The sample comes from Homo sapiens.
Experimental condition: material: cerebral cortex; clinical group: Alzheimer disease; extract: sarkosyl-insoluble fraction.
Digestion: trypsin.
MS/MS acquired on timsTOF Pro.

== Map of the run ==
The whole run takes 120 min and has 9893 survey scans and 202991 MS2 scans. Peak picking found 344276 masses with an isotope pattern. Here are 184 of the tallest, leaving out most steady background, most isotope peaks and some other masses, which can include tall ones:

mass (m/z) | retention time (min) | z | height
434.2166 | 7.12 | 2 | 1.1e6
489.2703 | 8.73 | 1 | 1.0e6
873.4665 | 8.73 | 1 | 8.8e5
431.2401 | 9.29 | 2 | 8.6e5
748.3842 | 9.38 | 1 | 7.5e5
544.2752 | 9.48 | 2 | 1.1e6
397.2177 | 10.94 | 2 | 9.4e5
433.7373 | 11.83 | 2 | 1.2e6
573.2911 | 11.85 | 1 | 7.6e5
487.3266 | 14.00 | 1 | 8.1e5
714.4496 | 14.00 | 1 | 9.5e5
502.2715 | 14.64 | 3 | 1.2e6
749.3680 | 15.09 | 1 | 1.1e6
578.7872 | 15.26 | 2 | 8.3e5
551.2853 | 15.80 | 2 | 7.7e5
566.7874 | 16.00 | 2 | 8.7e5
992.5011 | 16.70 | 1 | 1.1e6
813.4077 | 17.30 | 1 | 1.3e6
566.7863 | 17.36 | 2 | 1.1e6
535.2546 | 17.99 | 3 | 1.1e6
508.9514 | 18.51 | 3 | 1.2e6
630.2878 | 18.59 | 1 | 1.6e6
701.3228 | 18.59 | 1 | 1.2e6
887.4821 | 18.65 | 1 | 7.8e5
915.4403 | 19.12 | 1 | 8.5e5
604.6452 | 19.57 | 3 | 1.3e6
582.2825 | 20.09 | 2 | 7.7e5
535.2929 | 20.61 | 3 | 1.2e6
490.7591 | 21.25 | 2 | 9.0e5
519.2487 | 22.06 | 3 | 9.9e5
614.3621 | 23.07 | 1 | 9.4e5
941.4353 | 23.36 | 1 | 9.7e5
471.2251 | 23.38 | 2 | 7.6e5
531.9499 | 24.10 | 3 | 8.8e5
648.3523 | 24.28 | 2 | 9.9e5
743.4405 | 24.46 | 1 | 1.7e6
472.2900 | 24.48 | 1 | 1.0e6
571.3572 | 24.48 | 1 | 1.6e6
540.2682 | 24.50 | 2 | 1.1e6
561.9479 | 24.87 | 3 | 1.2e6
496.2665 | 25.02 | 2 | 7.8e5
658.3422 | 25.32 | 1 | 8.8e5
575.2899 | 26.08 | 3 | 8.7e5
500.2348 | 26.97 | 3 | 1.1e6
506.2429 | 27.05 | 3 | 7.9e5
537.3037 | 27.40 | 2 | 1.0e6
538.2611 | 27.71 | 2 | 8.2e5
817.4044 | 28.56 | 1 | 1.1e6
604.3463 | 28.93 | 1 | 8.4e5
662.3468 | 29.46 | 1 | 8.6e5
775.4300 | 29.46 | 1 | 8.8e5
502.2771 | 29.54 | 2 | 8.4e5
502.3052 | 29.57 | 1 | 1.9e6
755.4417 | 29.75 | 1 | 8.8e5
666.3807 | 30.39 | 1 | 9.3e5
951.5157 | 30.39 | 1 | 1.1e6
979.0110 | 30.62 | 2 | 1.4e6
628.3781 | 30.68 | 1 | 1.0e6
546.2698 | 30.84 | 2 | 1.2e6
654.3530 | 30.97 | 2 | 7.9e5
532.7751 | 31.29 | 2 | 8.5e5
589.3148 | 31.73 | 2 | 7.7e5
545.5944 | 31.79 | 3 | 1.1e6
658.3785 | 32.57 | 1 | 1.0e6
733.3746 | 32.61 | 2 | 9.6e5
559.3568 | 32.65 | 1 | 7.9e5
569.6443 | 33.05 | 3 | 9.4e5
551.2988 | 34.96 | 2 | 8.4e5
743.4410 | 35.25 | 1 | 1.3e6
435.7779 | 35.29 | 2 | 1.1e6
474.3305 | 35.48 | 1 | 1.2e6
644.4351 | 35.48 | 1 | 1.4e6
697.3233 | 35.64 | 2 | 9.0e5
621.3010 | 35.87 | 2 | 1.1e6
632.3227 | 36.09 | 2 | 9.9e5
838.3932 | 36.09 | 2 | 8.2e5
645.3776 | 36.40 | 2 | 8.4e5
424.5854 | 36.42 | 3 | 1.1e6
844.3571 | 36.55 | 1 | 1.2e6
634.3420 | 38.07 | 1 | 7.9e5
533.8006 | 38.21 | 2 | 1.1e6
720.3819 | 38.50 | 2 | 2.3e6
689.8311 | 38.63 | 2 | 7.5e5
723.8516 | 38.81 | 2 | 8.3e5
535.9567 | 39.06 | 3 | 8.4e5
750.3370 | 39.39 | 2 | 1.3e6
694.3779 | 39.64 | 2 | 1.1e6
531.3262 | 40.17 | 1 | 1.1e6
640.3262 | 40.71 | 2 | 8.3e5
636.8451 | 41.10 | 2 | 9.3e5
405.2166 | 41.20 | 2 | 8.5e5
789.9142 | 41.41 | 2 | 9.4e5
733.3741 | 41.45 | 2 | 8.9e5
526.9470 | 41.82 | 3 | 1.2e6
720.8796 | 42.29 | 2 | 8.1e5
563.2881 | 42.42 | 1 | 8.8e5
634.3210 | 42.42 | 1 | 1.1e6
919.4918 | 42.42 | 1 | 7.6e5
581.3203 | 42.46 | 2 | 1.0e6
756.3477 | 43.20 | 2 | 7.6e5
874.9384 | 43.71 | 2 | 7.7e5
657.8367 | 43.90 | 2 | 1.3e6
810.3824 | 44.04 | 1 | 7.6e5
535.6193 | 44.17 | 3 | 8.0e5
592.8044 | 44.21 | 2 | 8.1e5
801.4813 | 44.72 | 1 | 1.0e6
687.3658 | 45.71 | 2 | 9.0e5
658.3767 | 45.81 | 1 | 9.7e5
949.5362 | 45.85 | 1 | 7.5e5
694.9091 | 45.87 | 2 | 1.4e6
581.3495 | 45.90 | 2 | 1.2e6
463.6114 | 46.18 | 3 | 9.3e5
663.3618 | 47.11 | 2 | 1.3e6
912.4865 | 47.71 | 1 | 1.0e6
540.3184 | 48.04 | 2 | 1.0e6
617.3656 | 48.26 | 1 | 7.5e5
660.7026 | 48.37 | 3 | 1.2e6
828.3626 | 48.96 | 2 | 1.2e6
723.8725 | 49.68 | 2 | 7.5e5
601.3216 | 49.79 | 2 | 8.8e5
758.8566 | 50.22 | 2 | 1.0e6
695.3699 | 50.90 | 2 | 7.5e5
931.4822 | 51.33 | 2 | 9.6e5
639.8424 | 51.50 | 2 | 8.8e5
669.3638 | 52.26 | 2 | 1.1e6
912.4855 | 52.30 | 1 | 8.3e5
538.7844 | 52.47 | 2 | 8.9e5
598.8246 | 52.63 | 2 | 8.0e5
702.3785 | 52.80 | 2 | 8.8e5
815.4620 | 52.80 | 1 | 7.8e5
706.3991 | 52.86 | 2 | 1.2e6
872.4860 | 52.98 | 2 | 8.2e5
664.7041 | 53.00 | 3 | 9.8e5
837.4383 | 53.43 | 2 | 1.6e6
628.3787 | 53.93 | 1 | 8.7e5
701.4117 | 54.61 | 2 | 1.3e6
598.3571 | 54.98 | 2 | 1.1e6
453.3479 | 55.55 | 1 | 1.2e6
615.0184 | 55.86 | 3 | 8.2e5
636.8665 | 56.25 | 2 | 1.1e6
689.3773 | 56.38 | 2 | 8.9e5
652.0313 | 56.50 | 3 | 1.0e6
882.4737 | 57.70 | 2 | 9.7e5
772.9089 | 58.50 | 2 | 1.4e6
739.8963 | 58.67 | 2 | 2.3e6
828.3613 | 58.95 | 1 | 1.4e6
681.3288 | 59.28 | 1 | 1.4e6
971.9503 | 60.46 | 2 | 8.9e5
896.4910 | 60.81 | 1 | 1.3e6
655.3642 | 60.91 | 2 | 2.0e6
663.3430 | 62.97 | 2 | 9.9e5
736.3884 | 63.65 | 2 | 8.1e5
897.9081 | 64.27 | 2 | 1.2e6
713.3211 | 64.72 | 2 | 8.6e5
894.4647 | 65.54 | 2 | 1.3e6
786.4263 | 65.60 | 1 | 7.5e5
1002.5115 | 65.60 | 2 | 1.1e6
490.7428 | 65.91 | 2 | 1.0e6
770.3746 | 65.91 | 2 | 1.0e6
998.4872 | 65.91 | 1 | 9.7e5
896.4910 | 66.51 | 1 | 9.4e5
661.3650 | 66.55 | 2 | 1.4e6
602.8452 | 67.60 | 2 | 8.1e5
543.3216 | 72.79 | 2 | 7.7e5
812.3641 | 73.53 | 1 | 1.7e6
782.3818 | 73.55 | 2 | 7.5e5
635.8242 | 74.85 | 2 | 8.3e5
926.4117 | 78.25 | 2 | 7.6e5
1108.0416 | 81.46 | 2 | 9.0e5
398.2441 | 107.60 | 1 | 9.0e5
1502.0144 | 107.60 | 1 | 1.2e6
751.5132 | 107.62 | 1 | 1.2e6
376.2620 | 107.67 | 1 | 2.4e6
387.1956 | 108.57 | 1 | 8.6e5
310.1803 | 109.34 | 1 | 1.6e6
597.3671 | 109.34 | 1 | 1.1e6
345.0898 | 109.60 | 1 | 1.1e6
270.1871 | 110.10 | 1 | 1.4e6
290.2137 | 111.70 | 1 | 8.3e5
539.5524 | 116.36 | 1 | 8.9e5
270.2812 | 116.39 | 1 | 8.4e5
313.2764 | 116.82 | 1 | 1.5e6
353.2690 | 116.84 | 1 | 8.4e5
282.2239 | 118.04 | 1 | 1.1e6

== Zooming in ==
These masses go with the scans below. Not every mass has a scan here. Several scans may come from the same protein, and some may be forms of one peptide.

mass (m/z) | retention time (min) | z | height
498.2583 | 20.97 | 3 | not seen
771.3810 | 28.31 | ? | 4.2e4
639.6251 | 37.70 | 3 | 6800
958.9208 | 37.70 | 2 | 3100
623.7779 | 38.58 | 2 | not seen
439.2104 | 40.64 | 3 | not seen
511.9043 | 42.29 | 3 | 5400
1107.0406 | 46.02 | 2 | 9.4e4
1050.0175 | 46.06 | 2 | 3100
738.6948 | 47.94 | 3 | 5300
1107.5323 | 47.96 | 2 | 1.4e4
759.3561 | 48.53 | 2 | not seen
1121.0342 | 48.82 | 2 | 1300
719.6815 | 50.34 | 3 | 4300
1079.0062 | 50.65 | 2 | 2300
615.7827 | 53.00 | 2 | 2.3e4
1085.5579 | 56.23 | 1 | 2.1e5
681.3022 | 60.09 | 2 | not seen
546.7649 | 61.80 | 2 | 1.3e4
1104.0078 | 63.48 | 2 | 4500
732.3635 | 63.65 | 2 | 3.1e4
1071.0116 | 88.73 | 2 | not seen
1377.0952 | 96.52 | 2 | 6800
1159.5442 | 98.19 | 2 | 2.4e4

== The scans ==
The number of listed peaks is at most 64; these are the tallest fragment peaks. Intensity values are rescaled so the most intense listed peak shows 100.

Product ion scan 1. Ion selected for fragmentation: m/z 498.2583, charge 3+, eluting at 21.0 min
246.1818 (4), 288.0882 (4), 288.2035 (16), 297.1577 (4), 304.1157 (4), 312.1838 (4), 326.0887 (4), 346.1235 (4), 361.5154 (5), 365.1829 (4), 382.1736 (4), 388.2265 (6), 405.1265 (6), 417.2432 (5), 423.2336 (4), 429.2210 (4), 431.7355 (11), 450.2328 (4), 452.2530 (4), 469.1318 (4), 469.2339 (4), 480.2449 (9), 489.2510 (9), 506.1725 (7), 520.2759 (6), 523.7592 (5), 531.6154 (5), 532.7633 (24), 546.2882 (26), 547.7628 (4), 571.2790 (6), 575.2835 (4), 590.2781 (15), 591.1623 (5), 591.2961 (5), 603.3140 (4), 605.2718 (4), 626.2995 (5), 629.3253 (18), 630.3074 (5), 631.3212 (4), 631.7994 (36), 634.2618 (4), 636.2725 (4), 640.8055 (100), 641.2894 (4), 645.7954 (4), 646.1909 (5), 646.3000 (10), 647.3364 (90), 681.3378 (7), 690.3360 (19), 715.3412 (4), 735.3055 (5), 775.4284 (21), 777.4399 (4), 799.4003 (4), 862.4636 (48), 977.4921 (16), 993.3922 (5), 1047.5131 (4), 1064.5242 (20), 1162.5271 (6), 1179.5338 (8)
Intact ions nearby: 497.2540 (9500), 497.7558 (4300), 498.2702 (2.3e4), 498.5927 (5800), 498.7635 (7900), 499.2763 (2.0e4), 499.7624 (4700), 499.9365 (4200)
Peak assignments: 288.2035 y2; 417.2432 y3; 546.2882 y4; 647.3364 y5; 775.4284 y6; 862.4636 y7; 431.7355 y7^2; 977.4921 y8; 489.2510 y8^2; 1064.5242 y9; 532.7633 y9^2; 590.2781 y10^2; 640.8055 y11^2; 690.3360 y12^2; 629.3253 y5-H2O; 630.3074 y5-NH3; 480.2449 y8-H2O^2; 523.7592 y9-H2O^2; 1162.5271 y10-NH3; 631.7994 y11-H2O^2; 681.3378 y12-H2O^2; 304.1157 internal TDS; 405.1265 internal DSDS
Assignment: IVTDSDSKTEELR (confidence 0.99)
Protein: STE20-like serine/threonine-protein kinase (SLK, Q9H2G2)

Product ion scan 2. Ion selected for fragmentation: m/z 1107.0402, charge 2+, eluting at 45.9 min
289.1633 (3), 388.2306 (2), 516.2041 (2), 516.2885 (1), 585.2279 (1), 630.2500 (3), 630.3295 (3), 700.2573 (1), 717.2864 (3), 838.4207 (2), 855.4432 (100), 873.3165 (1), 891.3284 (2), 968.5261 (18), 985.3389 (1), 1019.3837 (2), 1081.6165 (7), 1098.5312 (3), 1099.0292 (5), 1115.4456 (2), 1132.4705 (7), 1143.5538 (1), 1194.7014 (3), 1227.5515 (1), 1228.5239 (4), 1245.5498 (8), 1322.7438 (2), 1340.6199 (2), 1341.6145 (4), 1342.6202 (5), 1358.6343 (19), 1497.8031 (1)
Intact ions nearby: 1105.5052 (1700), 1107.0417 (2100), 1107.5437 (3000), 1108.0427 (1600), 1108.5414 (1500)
Peak assignments: 289.1633 y2; 388.2306 y3; 516.2885 y4; 630.3295 y5; 855.4432 y7; 968.5261 y8; 1081.6165 y9; 1194.7014 y10; 1322.7438 y11; 516.2041 b5; 630.2500 b6; 717.2864 b7; 891.3284 b8; 1019.3837 b9; 1132.4705 b10; 1245.5498 b11; 1358.6343 b12; 838.4207 y7-NH3; 700.2573 b7-NH3; 873.3165 b8-H2O; 1115.4456 b10-NH3; 1227.5515 b11-H2O; 1228.5239 b11-NH3; 1340.6199 b12-H2O; 1341.6145 b12-NH3; 1098.5312 p-NH3^2; 1099.0292 p-NH3^2 iso1; 1342.6202 b12-NH3 iso1
Assignment: NTNDANSC(+71.04)QIIIPQNQVNR (confidence 0.99)
Protein: Rab GDP dissociation inhibitor alpha (GDI1, P31150) (or a close relative)

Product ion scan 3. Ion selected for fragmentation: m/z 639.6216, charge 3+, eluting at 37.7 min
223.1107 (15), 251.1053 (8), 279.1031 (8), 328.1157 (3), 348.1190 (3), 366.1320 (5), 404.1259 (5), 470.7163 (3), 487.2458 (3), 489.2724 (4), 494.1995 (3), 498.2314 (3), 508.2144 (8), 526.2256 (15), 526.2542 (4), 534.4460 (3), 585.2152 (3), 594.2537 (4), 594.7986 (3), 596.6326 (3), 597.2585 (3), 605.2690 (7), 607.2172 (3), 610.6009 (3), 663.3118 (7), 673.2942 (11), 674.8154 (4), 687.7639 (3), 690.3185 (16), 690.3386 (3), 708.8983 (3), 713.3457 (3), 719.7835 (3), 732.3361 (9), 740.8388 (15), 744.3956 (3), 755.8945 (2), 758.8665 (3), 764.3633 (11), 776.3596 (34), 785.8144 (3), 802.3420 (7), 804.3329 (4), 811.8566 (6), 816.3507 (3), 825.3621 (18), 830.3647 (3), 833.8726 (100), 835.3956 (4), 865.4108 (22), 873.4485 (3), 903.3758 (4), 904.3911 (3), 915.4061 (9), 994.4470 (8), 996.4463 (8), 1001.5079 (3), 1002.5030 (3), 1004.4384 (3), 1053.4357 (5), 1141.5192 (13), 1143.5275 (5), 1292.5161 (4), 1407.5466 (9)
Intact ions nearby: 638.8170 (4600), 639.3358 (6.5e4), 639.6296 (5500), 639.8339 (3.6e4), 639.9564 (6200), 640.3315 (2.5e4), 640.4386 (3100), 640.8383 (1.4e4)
Peak assignments: 489.2724 y4; 663.3118 y5; 764.3633 y6; 865.4108 y7; 994.4470 y8; 1141.5192 y9; 690.3185 y11^2; 740.8388 y12^2; 776.3596 y13^2; 833.8726 y14^2; 915.4061 y15^2; 251.1053 b2; 366.1320 b3; 732.3361 y12-NH3^2; 825.3621 y14-NH3^2; 348.1190 b3-H2O; 223.1107 a2; 404.1259 internal C(+71.04)ND
Assignment: SYDATTHFETTC(+71.04)NDIK (confidence 0.99)
Protein: Rab GDP dissociation inhibitor alpha (GDI1, P31150)

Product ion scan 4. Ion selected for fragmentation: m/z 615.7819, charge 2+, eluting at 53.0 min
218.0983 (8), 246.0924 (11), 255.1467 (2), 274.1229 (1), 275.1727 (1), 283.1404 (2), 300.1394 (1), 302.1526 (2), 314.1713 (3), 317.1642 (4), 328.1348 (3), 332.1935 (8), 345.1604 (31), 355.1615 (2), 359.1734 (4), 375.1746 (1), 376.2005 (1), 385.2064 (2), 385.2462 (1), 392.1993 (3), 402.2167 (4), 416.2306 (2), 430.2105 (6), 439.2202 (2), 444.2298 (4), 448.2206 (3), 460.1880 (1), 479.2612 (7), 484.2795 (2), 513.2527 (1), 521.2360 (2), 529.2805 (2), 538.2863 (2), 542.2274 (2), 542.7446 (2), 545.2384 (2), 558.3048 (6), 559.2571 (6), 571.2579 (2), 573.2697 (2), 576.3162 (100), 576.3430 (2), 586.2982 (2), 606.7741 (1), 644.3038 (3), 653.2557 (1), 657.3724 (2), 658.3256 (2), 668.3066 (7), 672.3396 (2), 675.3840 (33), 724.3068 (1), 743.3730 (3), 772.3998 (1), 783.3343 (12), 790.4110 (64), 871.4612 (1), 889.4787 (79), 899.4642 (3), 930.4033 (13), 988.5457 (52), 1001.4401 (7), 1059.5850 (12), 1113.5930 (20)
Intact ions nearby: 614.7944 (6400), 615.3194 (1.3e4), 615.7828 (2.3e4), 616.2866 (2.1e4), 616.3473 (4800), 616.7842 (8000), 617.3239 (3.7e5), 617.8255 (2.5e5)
Peak assignments: 392.1993 y3; 521.2360 y4; 668.3066 y5; 783.3343 y6; 930.4033 y7; 1001.4401 y8; 448.2206 b5; 542.7446 y9-H2O^2; 571.2579 y10-H2O^2; 283.1404 b4-H2O; 430.2105 b5-H2O; 545.2384 b6-H2O; 606.7741 p-H2O^2
Assignment: AGTAFDFENMK (confidence 0.90)
Protein: Rab GDP dissociation inhibitor alpha (GDI1, P31150)

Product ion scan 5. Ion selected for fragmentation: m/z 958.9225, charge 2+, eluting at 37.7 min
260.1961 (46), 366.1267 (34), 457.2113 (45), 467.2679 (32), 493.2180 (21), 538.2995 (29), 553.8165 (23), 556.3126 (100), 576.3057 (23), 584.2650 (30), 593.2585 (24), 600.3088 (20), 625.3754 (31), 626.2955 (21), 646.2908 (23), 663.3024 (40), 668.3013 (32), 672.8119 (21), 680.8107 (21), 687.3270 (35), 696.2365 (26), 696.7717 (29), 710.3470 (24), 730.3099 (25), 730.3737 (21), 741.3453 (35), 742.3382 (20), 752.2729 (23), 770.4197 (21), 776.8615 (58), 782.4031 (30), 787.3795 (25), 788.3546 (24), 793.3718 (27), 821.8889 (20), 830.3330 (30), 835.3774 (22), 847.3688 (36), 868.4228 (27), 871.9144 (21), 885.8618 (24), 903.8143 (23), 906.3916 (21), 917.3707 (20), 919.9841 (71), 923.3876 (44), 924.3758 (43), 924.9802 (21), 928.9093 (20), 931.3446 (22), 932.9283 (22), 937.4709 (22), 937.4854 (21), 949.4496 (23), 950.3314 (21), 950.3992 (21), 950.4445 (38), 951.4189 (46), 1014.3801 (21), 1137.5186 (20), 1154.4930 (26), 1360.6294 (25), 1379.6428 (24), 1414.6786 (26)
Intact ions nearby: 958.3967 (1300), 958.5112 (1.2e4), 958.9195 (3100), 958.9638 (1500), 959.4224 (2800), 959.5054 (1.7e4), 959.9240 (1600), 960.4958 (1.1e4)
Peak assignments: -
Assignment: unassigned

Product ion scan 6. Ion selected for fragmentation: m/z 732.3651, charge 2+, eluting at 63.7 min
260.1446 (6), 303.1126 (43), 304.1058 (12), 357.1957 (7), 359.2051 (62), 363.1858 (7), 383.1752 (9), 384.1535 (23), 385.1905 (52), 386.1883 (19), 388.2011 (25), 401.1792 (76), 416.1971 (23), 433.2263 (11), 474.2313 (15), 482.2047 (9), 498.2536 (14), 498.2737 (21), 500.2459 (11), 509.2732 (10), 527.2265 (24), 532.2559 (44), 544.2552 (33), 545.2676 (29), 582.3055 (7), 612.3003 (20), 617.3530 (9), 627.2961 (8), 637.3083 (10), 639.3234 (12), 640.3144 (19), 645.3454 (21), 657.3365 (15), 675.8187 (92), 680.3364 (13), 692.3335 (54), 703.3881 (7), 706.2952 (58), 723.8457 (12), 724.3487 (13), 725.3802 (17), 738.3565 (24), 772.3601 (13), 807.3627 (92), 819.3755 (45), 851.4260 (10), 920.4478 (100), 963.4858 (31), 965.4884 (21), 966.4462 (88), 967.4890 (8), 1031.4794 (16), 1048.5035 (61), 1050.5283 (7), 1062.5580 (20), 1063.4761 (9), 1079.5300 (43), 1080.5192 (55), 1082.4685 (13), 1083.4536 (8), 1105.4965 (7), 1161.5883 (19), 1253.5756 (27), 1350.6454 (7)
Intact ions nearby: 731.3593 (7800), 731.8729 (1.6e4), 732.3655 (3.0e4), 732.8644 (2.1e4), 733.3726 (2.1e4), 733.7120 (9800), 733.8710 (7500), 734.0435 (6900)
Peak assignments: 706.2952 y5; 819.3755 y6; 966.4462 y7; 1079.5300 y8; 1253.5756 y9; 627.2961 y9^2; 1350.6454 y10; 675.8187 y10^2; 385.1905 b3; 498.2737 b4; 645.3454 b5; 357.1957 a3; 723.8457 p-NH3^2; 532.2559 internal PC(+71.04)IF; 724.3487 p-NH3^2 iso1
Assignment: LPC(+71.04)IFIC(+71.04)ENNR (confidence 0.99)
Protein: Pyruvate dehydrogenase E1 component subunit alpha, somatic form, mitochondrial (PDHA1, P08559)

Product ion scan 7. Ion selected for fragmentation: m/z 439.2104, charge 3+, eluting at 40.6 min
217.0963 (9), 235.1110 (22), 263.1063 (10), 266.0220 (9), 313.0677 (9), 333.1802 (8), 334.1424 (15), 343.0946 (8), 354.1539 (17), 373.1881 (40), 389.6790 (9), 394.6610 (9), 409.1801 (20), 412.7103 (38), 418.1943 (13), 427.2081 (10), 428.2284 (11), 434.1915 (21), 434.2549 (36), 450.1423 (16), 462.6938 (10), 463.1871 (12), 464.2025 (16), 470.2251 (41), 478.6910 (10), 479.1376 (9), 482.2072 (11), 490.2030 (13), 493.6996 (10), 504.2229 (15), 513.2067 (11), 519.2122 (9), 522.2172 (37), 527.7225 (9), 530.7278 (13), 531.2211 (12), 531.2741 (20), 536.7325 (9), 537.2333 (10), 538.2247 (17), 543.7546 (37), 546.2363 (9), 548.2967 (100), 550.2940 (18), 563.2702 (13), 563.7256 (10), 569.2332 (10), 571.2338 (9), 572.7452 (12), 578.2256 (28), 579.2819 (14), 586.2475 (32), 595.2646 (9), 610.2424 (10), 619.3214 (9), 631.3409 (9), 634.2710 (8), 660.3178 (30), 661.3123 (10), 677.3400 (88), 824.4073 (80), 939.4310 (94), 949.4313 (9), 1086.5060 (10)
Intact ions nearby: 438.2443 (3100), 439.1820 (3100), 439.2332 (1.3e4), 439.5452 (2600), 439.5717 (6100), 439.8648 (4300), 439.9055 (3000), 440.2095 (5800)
Peak assignments: 434.2549 y3; 548.2967 y4; 677.3400 y5; 824.4073 y6; 412.7103 y6^2; 939.4310 y7; 470.2251 y7^2; 1086.5060 y8; 543.7546 y8^2; 579.2819 y9^2; 531.2741 y4-NH3; 660.3178 y5-NH3; 334.1424 internal AFD
Assignment: GTAFDFENMKR (confidence 0.99)
Protein: Rab GDP dissociation inhibitor alpha (GDI1, P31150)

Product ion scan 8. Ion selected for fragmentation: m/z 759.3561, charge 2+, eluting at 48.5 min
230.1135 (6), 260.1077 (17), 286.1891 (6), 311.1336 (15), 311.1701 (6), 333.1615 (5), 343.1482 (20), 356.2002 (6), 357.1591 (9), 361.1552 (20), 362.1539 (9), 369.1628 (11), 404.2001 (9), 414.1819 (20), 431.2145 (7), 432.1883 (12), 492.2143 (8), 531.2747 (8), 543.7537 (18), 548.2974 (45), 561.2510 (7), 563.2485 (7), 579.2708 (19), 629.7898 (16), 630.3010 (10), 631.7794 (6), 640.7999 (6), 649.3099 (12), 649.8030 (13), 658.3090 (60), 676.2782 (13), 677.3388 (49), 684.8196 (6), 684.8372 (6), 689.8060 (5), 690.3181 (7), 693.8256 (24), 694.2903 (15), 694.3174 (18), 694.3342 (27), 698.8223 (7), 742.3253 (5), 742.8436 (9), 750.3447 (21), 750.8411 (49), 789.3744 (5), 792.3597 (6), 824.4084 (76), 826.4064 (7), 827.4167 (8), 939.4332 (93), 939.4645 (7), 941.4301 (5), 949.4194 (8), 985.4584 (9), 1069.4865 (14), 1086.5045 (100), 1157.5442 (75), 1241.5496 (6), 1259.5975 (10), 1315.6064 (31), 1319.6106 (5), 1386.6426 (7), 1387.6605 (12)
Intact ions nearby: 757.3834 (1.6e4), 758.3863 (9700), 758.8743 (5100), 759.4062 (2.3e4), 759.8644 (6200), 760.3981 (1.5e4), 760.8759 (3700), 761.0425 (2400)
Against scan 7, this peptide measures about 202.09 Da heavier. Recurring here: that scan's y4, y5, y6, y7, y8 and y8^2.
Peak assignments: 548.2974 y4; 677.3388 y5; 824.4084 y6; 939.4332 y7; 1086.5045 y8; 543.7537 y8^2; 1157.5442 y9; 629.7898 y10^2; 1315.6064 y11; 658.3090 y11^2; 1386.6426 y12; 693.8256 y12^2; 260.1077 b3; 361.1552 b4; 432.1883 b5; 579.2708 b6; 694.2903 b7; 286.1891 y2-NH3; 531.2747 y4-NH3; 404.2001 y6-NH3^2; 1069.4865 y8-NH3; 1241.5496 y10-NH3; 649.3099 y11-H2O^2; 649.8030 y11-NH3^2; 684.8196 y12-H2O^2; 343.1482 b4-H2O; 414.1819 b5-H2O; 561.2510 b6-H2O; 676.2782 b7-H2O; 333.1615 a4; 750.3447 p-H2O^2; 750.8411 p-NH3^2; 230.1135 internal AGT
Assignment: MAGTAFDFENMKR (confidence 0.99)
Protein: Rab GDP dissociation inhibitor alpha (GDI1, P31150)

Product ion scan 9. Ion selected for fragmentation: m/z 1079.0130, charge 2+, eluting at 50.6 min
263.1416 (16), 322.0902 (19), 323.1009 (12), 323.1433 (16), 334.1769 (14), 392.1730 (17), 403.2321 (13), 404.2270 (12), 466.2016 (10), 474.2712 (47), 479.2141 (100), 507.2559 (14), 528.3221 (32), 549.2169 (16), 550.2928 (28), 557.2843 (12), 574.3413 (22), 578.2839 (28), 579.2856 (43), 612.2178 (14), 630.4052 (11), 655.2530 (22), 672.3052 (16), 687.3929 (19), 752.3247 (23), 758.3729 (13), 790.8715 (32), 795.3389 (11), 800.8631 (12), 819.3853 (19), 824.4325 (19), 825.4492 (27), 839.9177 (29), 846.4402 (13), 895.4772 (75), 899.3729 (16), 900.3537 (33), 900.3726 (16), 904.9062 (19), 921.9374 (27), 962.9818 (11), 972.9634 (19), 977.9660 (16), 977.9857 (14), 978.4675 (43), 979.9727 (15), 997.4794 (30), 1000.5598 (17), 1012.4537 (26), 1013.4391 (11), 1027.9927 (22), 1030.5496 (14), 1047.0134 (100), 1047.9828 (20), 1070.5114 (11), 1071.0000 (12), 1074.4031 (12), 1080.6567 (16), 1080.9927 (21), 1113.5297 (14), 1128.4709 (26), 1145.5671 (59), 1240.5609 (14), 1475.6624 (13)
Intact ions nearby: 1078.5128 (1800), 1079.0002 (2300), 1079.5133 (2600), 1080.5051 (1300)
Peak assignments: 403.2321 y4; 474.2712 y5; 824.4325 y8; 895.4772 y9; 1145.5671 y11; 839.9177 y15^2; 977.9857 y17^2; 479.2141 b4; 578.2839 b5; 752.3247 b6; 899.3729 b7; 1012.4537 b8; 904.9062 b16-NH3^2; 550.2928 a5; 1047.0134 p-CH4SO^2; 1070.5114 p-NH3^2; 900.3726 b7 iso1
Assignment: SDIYVC(+71.04)M(+15.99)ISYAHNVAAQGK (confidence 0.99)
Protein: Rab GDP dissociation inhibitor alpha (GDI1, P31150)

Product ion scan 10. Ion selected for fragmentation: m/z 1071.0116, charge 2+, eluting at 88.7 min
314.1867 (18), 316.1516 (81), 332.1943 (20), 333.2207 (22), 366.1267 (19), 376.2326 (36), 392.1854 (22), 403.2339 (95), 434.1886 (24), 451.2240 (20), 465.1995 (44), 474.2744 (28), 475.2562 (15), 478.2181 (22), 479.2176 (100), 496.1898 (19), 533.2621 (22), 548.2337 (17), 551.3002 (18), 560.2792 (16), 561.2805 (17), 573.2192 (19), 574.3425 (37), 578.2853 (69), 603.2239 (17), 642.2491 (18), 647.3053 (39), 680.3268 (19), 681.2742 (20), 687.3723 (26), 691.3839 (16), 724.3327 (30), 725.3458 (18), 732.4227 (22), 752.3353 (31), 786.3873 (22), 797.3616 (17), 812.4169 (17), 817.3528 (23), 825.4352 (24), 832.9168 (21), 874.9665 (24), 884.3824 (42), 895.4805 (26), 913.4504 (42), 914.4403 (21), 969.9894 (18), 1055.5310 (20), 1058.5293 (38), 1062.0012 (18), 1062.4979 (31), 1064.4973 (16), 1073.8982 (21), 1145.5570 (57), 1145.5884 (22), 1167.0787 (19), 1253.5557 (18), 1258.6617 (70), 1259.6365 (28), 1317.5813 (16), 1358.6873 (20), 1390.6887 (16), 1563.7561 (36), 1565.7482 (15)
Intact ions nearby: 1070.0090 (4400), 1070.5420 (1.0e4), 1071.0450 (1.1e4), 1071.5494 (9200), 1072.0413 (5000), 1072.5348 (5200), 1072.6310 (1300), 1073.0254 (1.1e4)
Relative to scan 9, this peptide measures about 16.00 Da lighter. The peaks in common include scan 9's b4, b5, b6, y4, y5, y9 and y11. Shifted by that mass, divided by the ion's charge: that scan's y17^2 to 969.9894.
Peak assignments: 332.1943 y3; 403.2339 y4; 474.2744 y5; 687.3723 y7; 895.4805 y9; 1058.5293 y10; 1145.5570 y11; 1258.6617 y12; 1563.7561 y14; 913.4504 y16^2; 969.9894 y17^2; 316.1516 b3; 479.2176 b4; 578.2853 b5; 752.3353 b6; 1317.5813 b11; 314.1867 y3-H2O; 560.2792 b5-H2O; 451.2240 a4; 1062.0012 p-H2O^2; 1062.4979 p-NH3^2; 392.1854 internal DIY
Assignment: SDIYVC(+71.04)MISYAHNVAAQGK (confidence 0.99)
Protein: Rab GDP dissociation inhibitor alpha (GDI1, P31150)

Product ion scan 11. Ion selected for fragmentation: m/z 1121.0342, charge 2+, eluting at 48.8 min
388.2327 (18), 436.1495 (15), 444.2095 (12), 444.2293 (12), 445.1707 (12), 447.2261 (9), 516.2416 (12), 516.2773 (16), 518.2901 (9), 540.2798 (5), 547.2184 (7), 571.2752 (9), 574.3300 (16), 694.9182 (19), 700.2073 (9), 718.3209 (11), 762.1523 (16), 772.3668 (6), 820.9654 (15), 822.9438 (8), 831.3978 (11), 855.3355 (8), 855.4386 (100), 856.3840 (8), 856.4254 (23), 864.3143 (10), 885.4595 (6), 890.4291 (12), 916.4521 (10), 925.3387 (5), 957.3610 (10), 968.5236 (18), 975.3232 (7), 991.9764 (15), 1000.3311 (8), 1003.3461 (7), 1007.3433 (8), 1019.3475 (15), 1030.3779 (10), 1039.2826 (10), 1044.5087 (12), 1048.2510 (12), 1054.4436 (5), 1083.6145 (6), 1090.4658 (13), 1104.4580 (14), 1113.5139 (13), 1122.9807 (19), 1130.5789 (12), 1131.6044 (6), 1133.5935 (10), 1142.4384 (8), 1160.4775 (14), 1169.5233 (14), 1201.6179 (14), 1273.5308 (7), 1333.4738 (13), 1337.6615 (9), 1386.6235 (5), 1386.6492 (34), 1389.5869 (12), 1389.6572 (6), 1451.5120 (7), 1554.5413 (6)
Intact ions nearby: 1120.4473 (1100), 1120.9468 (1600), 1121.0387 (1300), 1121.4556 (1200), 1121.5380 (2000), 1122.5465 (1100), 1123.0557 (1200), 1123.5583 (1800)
Peak assignments: 388.2327 y3; 855.4386 y7; 968.5236 y8; 445.1707 b4; 1160.4775 b10; 1273.5308 b11; 1386.6235 b12; 890.4291 y15-NH3^2; 1142.4384 b10-H2O
Assignment: NTNDANS(+27.99)C(+71.04)QIIIPQNQVNR (confidence 0.20) / (+27.99)-NTNDANSC(+71.04)QIIIPQNQVNR (confidence 0.15)
These differ only in where the modification sits.
Protein: Rab GDP dissociation inhibitor alpha (GDI1, P31150) (or a close relative), if the peptide is right

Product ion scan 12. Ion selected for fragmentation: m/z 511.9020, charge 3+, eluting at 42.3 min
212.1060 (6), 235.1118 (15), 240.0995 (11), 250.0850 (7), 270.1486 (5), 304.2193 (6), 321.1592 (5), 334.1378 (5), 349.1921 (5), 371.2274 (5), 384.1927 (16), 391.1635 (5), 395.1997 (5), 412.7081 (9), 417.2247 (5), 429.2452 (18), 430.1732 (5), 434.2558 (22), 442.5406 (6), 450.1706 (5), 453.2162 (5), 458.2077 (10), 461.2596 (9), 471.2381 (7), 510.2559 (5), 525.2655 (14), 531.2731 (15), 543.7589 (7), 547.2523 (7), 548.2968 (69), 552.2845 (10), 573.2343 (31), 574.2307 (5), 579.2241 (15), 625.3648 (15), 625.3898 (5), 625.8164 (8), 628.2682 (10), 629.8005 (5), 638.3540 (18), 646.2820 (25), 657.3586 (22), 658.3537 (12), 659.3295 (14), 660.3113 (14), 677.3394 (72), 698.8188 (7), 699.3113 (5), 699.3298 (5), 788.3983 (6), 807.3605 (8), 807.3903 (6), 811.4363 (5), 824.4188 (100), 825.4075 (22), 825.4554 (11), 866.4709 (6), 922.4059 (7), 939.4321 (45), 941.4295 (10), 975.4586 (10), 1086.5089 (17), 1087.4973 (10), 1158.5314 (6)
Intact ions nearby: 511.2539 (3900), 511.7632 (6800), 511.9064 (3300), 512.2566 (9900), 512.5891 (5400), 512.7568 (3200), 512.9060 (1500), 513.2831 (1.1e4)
Relative to scan 8, the neutral mass is about 15.99 Da heavier. The peaks in common include scan 8's y4, y5, y6, y7, y8, y8^2 and y10^2.
Peak assignments: 434.2558 y3; 548.2968 y4; 677.3394 y5; 824.4188 y6; 412.7081 y6^2; 939.4321 y7; 1086.5089 y8; 543.7589 y8^2; 629.8005 y10^2; 417.2247 y3-NH3; 531.2731 y4-NH3; 659.3295 y5-H2O; 660.3113 y5-NH3; 807.3903 y6-NH3; 922.4059 y7-NH3; 430.1732 b5-H2O; 646.2820 b7-CH4SO; 391.1635 internal FEN
Assignment: M(+15.99)AGTAFDFENMKR (confidence 0.99)
Protein: Rab GDP dissociation inhibitor alpha (GDI1, P31150)

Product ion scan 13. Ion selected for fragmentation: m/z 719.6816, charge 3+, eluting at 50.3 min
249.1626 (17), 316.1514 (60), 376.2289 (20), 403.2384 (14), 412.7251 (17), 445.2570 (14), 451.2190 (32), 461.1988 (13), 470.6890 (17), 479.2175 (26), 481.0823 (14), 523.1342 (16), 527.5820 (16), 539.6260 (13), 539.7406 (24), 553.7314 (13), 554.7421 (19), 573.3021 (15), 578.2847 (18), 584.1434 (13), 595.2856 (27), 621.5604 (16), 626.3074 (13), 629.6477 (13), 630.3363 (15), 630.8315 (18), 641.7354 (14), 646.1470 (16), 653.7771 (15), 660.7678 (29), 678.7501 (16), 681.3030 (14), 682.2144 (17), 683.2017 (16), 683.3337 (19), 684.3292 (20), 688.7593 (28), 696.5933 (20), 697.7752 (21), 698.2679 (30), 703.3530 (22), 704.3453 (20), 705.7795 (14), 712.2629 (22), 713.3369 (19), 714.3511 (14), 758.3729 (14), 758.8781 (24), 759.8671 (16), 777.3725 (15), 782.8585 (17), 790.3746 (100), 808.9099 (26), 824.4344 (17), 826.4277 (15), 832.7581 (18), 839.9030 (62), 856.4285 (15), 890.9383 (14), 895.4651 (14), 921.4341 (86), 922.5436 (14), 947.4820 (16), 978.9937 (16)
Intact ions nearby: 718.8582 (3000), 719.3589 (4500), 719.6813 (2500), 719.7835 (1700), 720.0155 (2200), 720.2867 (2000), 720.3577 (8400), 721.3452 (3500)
Same neutral mass as scan 9, in a different charge state and at about the same time. The peaks in common include scan 9's b4, b5, y8, y9 and y15^2.
Peak assignments: 824.4344 y8; 412.7251 y8^2; 895.4651 y9; 703.3530 y13^2; 790.3746 y14^2; 839.9030 y15^2; 921.4341 y16^2; 316.1514 b3; 479.2175 b4; 578.2847 b5; 758.3729 y14-CH4SO^2; 461.1988 b4-H2O; 451.2190 a4; 758.8781 y14-CH4SO^2 iso1
Assignment: SDIYVC(+71.04)M(+15.99)ISYAHNVAAQGK (confidence 0.90)
Protein: Rab GDP dissociation inhibitor alpha (GDI1, P31150)

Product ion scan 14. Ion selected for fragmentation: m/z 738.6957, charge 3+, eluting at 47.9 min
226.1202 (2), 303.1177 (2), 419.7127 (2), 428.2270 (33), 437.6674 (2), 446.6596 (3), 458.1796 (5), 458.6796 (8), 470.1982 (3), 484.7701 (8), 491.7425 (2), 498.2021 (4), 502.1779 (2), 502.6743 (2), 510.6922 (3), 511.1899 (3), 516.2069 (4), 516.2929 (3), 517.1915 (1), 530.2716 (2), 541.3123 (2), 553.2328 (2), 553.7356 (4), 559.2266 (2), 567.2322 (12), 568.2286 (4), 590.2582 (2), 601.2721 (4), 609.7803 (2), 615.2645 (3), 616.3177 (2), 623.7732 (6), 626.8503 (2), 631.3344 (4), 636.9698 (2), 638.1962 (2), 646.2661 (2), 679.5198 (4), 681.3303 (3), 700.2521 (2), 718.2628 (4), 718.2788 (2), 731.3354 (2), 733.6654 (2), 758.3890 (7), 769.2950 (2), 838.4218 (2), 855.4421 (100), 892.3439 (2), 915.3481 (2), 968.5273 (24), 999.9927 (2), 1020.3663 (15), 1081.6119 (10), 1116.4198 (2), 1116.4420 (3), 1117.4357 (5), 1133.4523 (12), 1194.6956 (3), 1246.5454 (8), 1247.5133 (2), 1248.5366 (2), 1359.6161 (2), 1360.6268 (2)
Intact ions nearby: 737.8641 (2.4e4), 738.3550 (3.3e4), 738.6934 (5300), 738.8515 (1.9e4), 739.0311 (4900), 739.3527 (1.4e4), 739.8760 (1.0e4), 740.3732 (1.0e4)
Against scan 2, the neutral mass is about 1.00 Da heavier. Recurring here: that scan's b5, y4, y7, y8, y9 and y10. Moved by the same mass: scan 2's b9 to 1020.3663, b10 to 1133.4523, b11 to 1246.5454, b12 to 1359.6161.
Peak assignments: 516.2929 y4; 758.3890 y6; 855.4421 y7; 428.2270 y7^2; 968.5273 y8; 484.7701 y8^2; 1081.6119 y9; 541.3123 y9^2; 1194.6956 y10; 999.9927 y17^2; 516.2069 b5; 718.2628 b7; 1020.3663 b9; 1133.4523 b10; 1246.5454 b11; 1359.6161 b12; 838.4218 y7-NH3; 419.7127 y7-NH3^2; 498.2021 b5-H2O; 700.2521 b7-H2O; 1116.4198 b10-NH3; 226.1202 internal PQ; 681.3303 internal PQNQVN; 1360.6268 b12 iso1
Assignment: NTNDAN(+0.98)SC(+71.04)QIIIPQNQVNR (confidence 0.55) / NTN(+0.98)DANSC(+71.04)QIIIPQNQVNR (confidence 0.25) / N(+0.98)TNDANSC(+71.04)QIIIPQNQVNR (confidence 0.15)
These differ only in where the modification sits.
Protein: Rab GDP dissociation inhibitor alpha (GDI1, P31150) (or a close relative)

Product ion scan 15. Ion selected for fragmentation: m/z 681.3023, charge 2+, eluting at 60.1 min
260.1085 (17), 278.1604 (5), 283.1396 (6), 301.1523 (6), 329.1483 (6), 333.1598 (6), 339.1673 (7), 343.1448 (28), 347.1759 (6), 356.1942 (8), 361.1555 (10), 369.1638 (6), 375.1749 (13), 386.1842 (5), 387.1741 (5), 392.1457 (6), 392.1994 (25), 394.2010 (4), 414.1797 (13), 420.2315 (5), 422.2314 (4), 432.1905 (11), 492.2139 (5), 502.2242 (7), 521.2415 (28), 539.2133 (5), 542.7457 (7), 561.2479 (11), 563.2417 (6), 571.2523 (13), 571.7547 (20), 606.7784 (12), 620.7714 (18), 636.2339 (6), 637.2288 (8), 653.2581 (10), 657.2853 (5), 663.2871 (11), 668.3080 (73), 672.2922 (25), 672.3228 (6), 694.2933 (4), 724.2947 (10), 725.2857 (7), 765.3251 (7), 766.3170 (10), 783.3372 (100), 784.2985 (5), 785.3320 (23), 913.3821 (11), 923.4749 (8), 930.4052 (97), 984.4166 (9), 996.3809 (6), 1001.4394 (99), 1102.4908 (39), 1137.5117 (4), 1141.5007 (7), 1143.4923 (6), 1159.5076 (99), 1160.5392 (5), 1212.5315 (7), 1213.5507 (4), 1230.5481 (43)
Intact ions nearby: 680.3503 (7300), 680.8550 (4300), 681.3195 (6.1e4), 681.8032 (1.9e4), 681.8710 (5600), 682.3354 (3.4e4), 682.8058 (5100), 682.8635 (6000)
Compared with scan 4, this peptide measures about 131.04 Da heavier. Recurring here: that scan's y3, y4, y5, y6, y7 and y8.
Peak assignments: 392.1994 y3; 521.2415 y4; 668.3080 y5; 783.3372 y6; 930.4052 y7; 1001.4394 y8; 1102.4908 y9; 1159.5076 y10; 1230.5481 y11; 260.1085 b3; 361.1555 b4; 432.1905 b5; 694.2933 b7; 375.1749 y3-NH3; 765.3251 y6-H2O; 766.3170 y6-NH3; 913.3821 y7-NH3; 984.4166 y8-NH3; 492.2139 y8-H2O^2; 542.7457 y9-H2O^2; 1141.5007 y10-H2O; 571.2523 y10-H2O^2; 571.7547 y10-NH3^2; 1212.5315 y11-H2O; 606.7784 y11-H2O^2; 343.1448 b4-H2O; 414.1797 b5-H2O; 561.2479 b6-H2O; 333.1598 a4; 672.2922 p-H2O^2; 301.1523 internal AGTA; 392.1457 internal DFE; 539.2133 internal FDFE
Assignment: MAGTAFDFENMK (confidence 0.99)
Protein: Rab GDP dissociation inhibitor alpha (GDI1, P31150)

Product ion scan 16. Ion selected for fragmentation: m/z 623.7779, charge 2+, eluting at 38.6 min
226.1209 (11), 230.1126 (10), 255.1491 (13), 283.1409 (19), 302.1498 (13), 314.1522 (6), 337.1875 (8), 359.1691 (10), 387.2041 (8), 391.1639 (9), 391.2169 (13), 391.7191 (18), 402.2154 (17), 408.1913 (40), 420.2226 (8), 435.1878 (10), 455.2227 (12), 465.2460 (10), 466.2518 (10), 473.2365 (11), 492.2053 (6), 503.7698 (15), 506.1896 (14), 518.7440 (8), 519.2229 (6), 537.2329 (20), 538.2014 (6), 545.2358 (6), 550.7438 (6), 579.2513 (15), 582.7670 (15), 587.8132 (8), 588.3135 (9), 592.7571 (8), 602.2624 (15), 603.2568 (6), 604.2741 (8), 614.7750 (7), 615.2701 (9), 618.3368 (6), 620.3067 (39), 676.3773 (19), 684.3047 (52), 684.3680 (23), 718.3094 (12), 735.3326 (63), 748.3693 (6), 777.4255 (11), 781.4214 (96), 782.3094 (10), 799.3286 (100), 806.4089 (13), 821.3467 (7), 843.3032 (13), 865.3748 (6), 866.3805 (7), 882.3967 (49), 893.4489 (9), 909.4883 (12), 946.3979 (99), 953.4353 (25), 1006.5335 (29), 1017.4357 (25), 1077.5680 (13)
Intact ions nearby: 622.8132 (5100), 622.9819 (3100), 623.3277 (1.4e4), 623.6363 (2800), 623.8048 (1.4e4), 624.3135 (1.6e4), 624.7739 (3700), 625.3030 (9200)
Against scan 4, the neutral mass is about 15.99 Da heavier. Moved by the same mass: scan 4's y3 to 408.1913, y4 to 537.2329, y5 to 684.3047, y6 to 799.3286, y7 to 946.3979.
Peak assignments: 408.1913 y3; 537.2329 y4; 684.3047 y5; 799.3286 y6; 946.3979 y7; 1017.4357 y8; 230.1126 b3; 391.1639 y3-NH3; 473.2365 y4-CH4SO; 519.2229 y4-H2O; 620.3067 y5-CH4SO; 735.3326 y6-CH4SO; 782.3094 y6-NH3; 882.3967 y7-CH4SO; 953.4353 y8-CH4SO; 550.7438 y9-H2O^2; 579.2513 y10-H2O^2; 283.1409 b4-H2O; 545.2358 b6-H2O; 821.3467 b8-H2O; 614.7750 p-H2O^2; 435.1878 internal TAFD; 506.1896 internal DFEN
Assignment: AGTAFDFENM(+15.99)K (confidence 0.99)
Protein: Rab GDP dissociation inhibitor alpha (GDI1, P31150)

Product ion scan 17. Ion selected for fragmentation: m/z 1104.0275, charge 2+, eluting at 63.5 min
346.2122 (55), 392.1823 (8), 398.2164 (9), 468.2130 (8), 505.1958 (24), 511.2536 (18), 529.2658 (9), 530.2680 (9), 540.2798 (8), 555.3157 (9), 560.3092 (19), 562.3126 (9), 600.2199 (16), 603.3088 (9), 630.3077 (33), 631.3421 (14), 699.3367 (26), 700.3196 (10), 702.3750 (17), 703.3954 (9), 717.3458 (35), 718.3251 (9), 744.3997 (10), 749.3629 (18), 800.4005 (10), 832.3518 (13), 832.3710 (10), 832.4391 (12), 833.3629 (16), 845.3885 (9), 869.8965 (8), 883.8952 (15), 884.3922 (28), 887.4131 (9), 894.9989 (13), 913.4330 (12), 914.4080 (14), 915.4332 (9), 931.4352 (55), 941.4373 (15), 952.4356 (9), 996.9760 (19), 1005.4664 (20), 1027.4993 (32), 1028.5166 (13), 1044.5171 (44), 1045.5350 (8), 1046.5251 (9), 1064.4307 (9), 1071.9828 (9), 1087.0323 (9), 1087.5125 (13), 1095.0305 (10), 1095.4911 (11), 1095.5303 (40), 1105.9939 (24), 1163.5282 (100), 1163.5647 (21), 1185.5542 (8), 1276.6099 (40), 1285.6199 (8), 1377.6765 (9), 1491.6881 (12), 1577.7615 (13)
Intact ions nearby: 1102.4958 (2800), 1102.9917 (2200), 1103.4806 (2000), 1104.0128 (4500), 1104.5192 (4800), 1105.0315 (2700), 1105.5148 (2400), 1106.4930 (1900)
Peak assignments: 346.2122 y3; 560.3092 y5; 631.3421 y6; 702.3750 y7; 1005.4664 y9; 1163.5282 y11; 1276.6099 y12; 1577.7615 y15; 996.9760 y19^2; 1046.5251 y20^2; 529.2658 b5; 630.3077 b6; 717.3458 b7; 832.3710 b8; 931.4352 b9; 1044.5171 b10; 511.2536 b5-H2O; 699.3367 b7-H2O; 700.3196 b7-NH3; 913.4330 b9-H2O; 914.4080 b9-NH3; 1027.4993 b10-NH3; 1185.5542 b12-NH3; 1095.0305 p-H2O^2; 1095.5303 p-NH3^2
Assignment: DVISNTSDVIGTC(+71.04)EAADVAQK (confidence 0.99)
Protein: STE20-like serine/threonine-protein kinase (SLK, Q9H2G2)

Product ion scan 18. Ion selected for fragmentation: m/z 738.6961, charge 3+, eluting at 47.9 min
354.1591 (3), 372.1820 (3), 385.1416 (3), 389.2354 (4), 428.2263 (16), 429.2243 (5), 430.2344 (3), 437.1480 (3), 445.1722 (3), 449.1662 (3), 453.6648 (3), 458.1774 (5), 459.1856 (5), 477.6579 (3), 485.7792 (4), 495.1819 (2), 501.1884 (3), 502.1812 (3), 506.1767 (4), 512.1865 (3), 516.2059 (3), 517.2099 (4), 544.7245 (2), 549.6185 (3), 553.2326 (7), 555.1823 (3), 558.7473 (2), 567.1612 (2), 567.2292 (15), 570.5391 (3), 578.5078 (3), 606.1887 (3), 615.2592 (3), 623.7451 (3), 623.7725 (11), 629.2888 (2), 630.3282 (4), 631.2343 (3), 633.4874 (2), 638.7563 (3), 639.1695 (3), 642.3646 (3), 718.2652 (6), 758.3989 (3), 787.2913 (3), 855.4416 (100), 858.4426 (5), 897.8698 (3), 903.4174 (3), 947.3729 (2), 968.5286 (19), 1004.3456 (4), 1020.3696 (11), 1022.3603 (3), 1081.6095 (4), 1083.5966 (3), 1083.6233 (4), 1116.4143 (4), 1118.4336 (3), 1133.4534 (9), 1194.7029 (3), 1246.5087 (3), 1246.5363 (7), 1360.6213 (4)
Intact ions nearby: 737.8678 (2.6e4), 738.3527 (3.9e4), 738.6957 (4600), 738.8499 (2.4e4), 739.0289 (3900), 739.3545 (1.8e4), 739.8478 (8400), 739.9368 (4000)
Compared with scan 2, this peptide measures about 1.00 Da heavier. Shared peaks include that scan's b5, y5, y7, y8, y9 and y10. Moved by the same mass: scan 2's b9 to 1020.3696, b10 to 1133.4534, b11 to 1246.5363.
Peak assignments: 630.3282 y5; 758.3989 y6; 855.4416 y7; 428.2263 y7^2; 968.5286 y8; 1081.6095 y9; 1194.7029 y10; 445.1722 b4; 516.2059 b5; 631.2343 b6; 718.2652 b7; 1020.3696 b9; 1133.4534 b10; 1246.5363 b11; 1116.4143 b10-NH3
Assignment: NTNDAN(+0.98)SC(+71.04)QIIIPQNQVNR (confidence 0.95)
Protein: Rab GDP dissociation inhibitor alpha (GDI1, P31150) (or a close relative)

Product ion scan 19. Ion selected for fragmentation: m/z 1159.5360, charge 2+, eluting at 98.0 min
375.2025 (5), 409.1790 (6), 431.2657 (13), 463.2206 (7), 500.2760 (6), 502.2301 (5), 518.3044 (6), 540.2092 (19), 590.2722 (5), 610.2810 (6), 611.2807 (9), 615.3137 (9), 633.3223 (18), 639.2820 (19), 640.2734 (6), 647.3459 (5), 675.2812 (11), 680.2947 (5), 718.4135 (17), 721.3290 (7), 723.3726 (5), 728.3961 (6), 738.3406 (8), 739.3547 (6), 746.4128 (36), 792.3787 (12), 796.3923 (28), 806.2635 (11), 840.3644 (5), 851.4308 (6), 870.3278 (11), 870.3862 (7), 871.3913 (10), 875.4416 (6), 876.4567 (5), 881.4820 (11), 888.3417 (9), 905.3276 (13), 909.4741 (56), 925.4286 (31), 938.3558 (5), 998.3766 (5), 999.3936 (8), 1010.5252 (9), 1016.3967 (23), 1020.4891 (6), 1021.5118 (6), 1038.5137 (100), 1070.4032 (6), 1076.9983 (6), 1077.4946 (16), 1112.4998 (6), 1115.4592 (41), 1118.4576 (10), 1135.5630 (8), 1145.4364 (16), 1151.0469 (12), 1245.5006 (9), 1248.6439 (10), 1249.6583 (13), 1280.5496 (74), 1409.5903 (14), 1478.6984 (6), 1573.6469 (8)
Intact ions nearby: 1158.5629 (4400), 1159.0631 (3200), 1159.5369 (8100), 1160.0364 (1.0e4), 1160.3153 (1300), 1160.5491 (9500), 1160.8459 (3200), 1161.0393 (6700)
Peak assignments: 840.3644 y7; 1070.4032 y9; 1280.5496 y11; 1409.5903 y12; 431.2657 b4; 518.3044 b5; 633.3223 b6; 746.4128 b7; 909.4741 b8; 1038.5137 b9; 1135.5630 b10; 1248.6439 b11; 1478.6984 b13; 375.2025 y3-H2O; 463.2206 y4-NH3; 938.3558 y8-NH3; 615.3137 b6-H2O; 728.3961 b7-H2O; 1020.4891 b9-H2O; 718.4135 a7; 881.4820 a8; 1010.5252 a9
Assignment: FVAISDLYEPIDDGC(+71.04)ESQVF (confidence 0.90)
Protein: Rab GDP dissociation inhibitor alpha (GDI1, P31150)

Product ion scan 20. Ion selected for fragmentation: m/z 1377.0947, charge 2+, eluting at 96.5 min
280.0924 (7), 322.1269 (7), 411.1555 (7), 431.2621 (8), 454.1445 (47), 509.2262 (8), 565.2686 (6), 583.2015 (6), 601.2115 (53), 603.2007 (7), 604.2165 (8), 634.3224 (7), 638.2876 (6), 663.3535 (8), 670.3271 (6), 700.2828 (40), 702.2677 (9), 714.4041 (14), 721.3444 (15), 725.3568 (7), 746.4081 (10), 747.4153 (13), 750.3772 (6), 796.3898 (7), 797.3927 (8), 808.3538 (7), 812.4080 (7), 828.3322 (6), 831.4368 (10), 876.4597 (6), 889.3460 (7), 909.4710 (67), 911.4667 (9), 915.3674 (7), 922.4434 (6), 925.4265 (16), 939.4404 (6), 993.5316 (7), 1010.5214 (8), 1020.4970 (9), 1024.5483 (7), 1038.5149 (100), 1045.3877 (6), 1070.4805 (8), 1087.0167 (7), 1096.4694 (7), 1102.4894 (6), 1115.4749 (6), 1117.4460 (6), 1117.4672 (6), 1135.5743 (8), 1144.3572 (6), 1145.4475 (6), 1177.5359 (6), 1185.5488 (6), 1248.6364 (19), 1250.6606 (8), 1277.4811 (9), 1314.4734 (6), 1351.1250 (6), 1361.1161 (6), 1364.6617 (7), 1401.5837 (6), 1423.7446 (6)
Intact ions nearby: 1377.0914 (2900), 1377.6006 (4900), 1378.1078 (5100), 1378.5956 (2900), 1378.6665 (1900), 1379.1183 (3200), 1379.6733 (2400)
Relative to scan 19, the neutral mass is about 435.12 Da heavier. Shared peaks include scan 19's b4, b7, b8, b9, b10 and b11.
Peak assignments: 280.0924 y2; 454.1445 y3; 601.2115 y4; 700.2828 y5; 828.3322 y6; 915.3674 y7; 431.2621 b4; 746.4081 b7; 909.4710 b8; 1038.5149 b9; 1135.5743 b10; 1248.6364 b11; 583.2015 y4-H2O; 1020.4970 b9-H2O; 1010.5214 a9
Assignment: FVAISDLYEPIDDGC(+71.04)ESQVFC(+71.04)SC(+71.04) (confidence 0.99)
Protein: Rab GDP dissociation inhibitor alpha (GDI1, P31150)

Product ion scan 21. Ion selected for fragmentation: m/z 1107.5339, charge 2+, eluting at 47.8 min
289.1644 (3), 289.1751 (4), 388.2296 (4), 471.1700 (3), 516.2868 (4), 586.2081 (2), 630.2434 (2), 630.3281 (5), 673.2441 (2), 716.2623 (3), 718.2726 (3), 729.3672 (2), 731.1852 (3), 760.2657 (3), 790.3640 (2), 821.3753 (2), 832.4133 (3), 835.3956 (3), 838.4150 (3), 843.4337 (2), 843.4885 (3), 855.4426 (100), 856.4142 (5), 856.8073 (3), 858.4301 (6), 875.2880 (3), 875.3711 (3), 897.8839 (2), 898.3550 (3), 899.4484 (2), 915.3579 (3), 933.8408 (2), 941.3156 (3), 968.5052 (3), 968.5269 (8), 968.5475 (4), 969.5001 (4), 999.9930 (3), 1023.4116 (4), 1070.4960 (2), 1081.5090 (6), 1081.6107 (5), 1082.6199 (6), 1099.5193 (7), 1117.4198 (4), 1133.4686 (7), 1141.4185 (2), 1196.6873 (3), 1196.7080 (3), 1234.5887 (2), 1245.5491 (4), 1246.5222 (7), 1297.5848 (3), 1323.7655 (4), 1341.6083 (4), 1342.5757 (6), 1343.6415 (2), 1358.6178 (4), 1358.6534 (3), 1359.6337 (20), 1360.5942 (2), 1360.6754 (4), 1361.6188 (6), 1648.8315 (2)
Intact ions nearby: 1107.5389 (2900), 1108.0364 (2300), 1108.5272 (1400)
Peak assignments: 289.1644 y2; 388.2296 y3; 516.2868 y4; 630.3281 y5; 855.4426 y7; 968.5269 y8; 1081.6107 y9; 718.2726 b7; 1133.4686 b10; 1246.5222 b11; 1359.6337 b12; 838.4150 y7-NH3; 875.2880 b8-NH3; 1341.6083 b12-H2O; 1342.5757 b12-NH3; 1082.6199 y9 iso1
Assignment: N(+0.98)TNDANSC(+71.04)QIIIPQNQVNR (confidence 0.35) / NTN(+0.98)DANSC(+71.04)QIIIPQNQVNR (confidence 0.25) / NTNDAN(+0.98)SC(+71.04)QIIIPQNQVNR (confidence 0.25)
These differ only in where the modification sits.
Protein: Rab GDP dissociation inhibitor alpha (GDI1, P31150) (or a close relative)

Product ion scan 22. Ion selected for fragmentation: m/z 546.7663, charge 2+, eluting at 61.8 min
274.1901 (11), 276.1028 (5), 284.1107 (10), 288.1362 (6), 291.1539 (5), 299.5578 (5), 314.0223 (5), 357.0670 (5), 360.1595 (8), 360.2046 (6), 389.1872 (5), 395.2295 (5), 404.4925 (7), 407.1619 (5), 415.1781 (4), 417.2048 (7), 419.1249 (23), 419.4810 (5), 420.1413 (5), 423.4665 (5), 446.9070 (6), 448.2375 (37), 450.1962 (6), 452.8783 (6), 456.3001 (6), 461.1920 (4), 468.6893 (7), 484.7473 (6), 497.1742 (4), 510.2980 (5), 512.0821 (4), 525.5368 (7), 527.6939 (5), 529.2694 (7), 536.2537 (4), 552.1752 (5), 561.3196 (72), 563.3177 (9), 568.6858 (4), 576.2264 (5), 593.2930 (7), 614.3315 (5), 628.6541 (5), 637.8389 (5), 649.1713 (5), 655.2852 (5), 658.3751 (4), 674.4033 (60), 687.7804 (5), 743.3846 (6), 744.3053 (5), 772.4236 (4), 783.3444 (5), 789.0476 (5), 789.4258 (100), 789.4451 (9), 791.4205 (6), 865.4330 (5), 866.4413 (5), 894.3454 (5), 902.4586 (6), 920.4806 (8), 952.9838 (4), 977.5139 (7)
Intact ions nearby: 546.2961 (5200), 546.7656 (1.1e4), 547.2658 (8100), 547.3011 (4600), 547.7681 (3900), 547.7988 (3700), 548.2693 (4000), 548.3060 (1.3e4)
Peak assignments: 274.1901 y2; 448.2375 y3; 561.3196 y4; 674.4033 y5; 789.4258 y6; 920.4806 y7; 419.1249 b4; 902.4586 y7-H2O; 276.1028 a3; 288.1362 internal LC(+71.04); 360.1595 internal MDI
Assignment: DGMDILC(+71.04)VR (confidence 0.99)
Protein: Pyruvate dehydrogenase E1 component subunit alpha, somatic form, mitochondrial (PDHA1, P08559)

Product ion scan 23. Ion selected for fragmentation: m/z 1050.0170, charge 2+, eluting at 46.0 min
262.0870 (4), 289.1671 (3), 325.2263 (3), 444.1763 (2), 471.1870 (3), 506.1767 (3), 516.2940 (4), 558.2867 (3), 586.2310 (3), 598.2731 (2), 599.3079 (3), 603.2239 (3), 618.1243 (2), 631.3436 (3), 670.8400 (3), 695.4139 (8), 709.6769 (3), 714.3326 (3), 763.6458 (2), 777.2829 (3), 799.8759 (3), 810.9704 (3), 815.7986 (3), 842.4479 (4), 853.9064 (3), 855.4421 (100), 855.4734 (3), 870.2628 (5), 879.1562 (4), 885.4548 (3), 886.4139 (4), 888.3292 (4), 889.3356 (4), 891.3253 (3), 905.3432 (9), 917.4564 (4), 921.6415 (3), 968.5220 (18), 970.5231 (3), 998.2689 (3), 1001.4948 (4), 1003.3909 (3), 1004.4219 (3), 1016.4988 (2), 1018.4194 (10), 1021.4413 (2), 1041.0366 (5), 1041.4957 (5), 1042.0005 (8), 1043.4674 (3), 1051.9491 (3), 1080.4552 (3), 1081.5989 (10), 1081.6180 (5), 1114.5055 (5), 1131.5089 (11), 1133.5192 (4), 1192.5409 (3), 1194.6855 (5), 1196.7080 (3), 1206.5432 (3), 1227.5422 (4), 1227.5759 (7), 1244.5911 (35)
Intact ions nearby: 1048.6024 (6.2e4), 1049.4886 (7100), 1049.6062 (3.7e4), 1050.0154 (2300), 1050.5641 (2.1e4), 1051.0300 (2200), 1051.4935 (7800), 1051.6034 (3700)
Against scan 2, this peptide measures about 114.05 Da lighter. The peaks in common include scan 2's y2, y4, y7, y8, y9 and y10. Shifted by that mass: that scan's b8 to 777.2829 (b7 here), b9 to 905.3432 (b8 here), b10 to 1018.4194 (b9 here), b11 to 1131.5089 (b10 here), b12 to 1244.5911 (b11 here).
Peak assignments: 289.1671 y2; 516.2940 y4; 855.4421 y7; 968.5220 y8; 1081.6180 y9; 1194.6855 y10; 777.2829 b7; 905.3432 b8; 1018.4194 b9; 1131.5089 b10; 1244.5911 b11; 888.3292 b8-NH3; 1114.5055 b10-NH3; 1227.5759 b11-NH3; 1041.4957 p-NH3^2; 262.0870 internal SC(+71.04); 889.3356 b8-NH3 iso1; 1042.0005 p-NH3^2 iso1
Assignment: TNDANSC(+71.04)QIIIPQNQVNR (confidence 0.85)
Protein: Rab GDP dissociation inhibitor alpha (GDI1, P31150) (or a close relative)

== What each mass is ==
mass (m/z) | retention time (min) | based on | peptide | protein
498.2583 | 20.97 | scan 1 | IVTDSDSKTEELR | SLK
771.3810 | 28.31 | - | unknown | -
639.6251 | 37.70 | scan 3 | SYDATTHFETTC(+71.04)NDIK | GDI1
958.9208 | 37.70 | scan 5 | unknown | -
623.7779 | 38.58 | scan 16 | AGTAFDFENM(+15.99)K | GDI1
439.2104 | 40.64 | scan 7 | GTAFDFENMKR | GDI1
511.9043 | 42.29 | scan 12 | M(+15.99)AGTAFDFENMKR | GDI1
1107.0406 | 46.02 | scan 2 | NTNDANSC(+71.04)QIIIPQNQVNR | GDI1 (or a close relative)
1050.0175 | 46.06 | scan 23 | TNDANSC(+71.04)QIIIPQNQVNR | GDI1 (or a close relative)
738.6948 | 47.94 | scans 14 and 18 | NTNDAN(+0.98)SC(+71.04)QIIIPQNQVNR | GDI1 (or a close relative)
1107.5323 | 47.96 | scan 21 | N(+0.98)TNDANSC(+71.04)QIIIPQNQVNR (site uncertain) | GDI1 (or a close relative)
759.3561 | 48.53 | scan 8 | MAGTAFDFENMKR | GDI1
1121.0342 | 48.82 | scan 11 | NTNDANS(+27.99)C(+71.04)QIIIPQNQVNR (only a guess) | GDI1 (or a close relative), if the peptide is right
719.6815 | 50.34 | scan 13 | SDIYVC(+71.04)M(+15.99)ISYAHNVAAQGK | GDI1
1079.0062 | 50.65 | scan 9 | SDIYVC(+71.04)M(+15.99)ISYAHNVAAQGK | GDI1
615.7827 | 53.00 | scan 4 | AGTAFDFENMK | GDI1
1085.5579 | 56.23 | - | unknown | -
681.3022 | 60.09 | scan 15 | MAGTAFDFENMK | GDI1
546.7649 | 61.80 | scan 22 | DGMDILC(+71.04)VR | PDHA1
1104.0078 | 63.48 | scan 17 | DVISNTSDVIGTC(+71.04)EAADVAQK | SLK
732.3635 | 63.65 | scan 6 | LPC(+71.04)IFIC(+71.04)ENNR | PDHA1
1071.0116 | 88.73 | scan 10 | SDIYVC(+71.04)MISYAHNVAAQGK | GDI1
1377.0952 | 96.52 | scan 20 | FVAISDLYEPIDDGC(+71.04)ESQVFC(+71.04)SC(+71.04) | GDI1
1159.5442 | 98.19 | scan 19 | FVAISDLYEPIDDGC(+71.04)ESQVF | GDI1

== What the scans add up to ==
- Scans 1 and 17: 2 peptides of STE20-like serine/threonine-protein kinase (SLK, Q9H2G2). These scans cover residues 540-560 and 812-824 of its 1235 residues.
- Scans 2, 3, 4, 7, 8, 9, 10, 12, 13, 14, 15, 16, 18, 19, 20, 21 and 23: 10 peptides of Rab GDP dissociation inhibitor alpha (GDI1, P31150). These scans cover residues 310-328, 330-348, 380-418 and 424-436 of its 447 residues. 2 of the peptides could also come from a close relative. Scan 11 may belong here too.
- Scans 6 and 22: 2 peptides of Pyruvate dehydrogenase E1 component subunit alpha, somatic form, mitochondrial (PDHA1, P08559). These scans cover residues 216-226 and 255-263 of its 390 residues.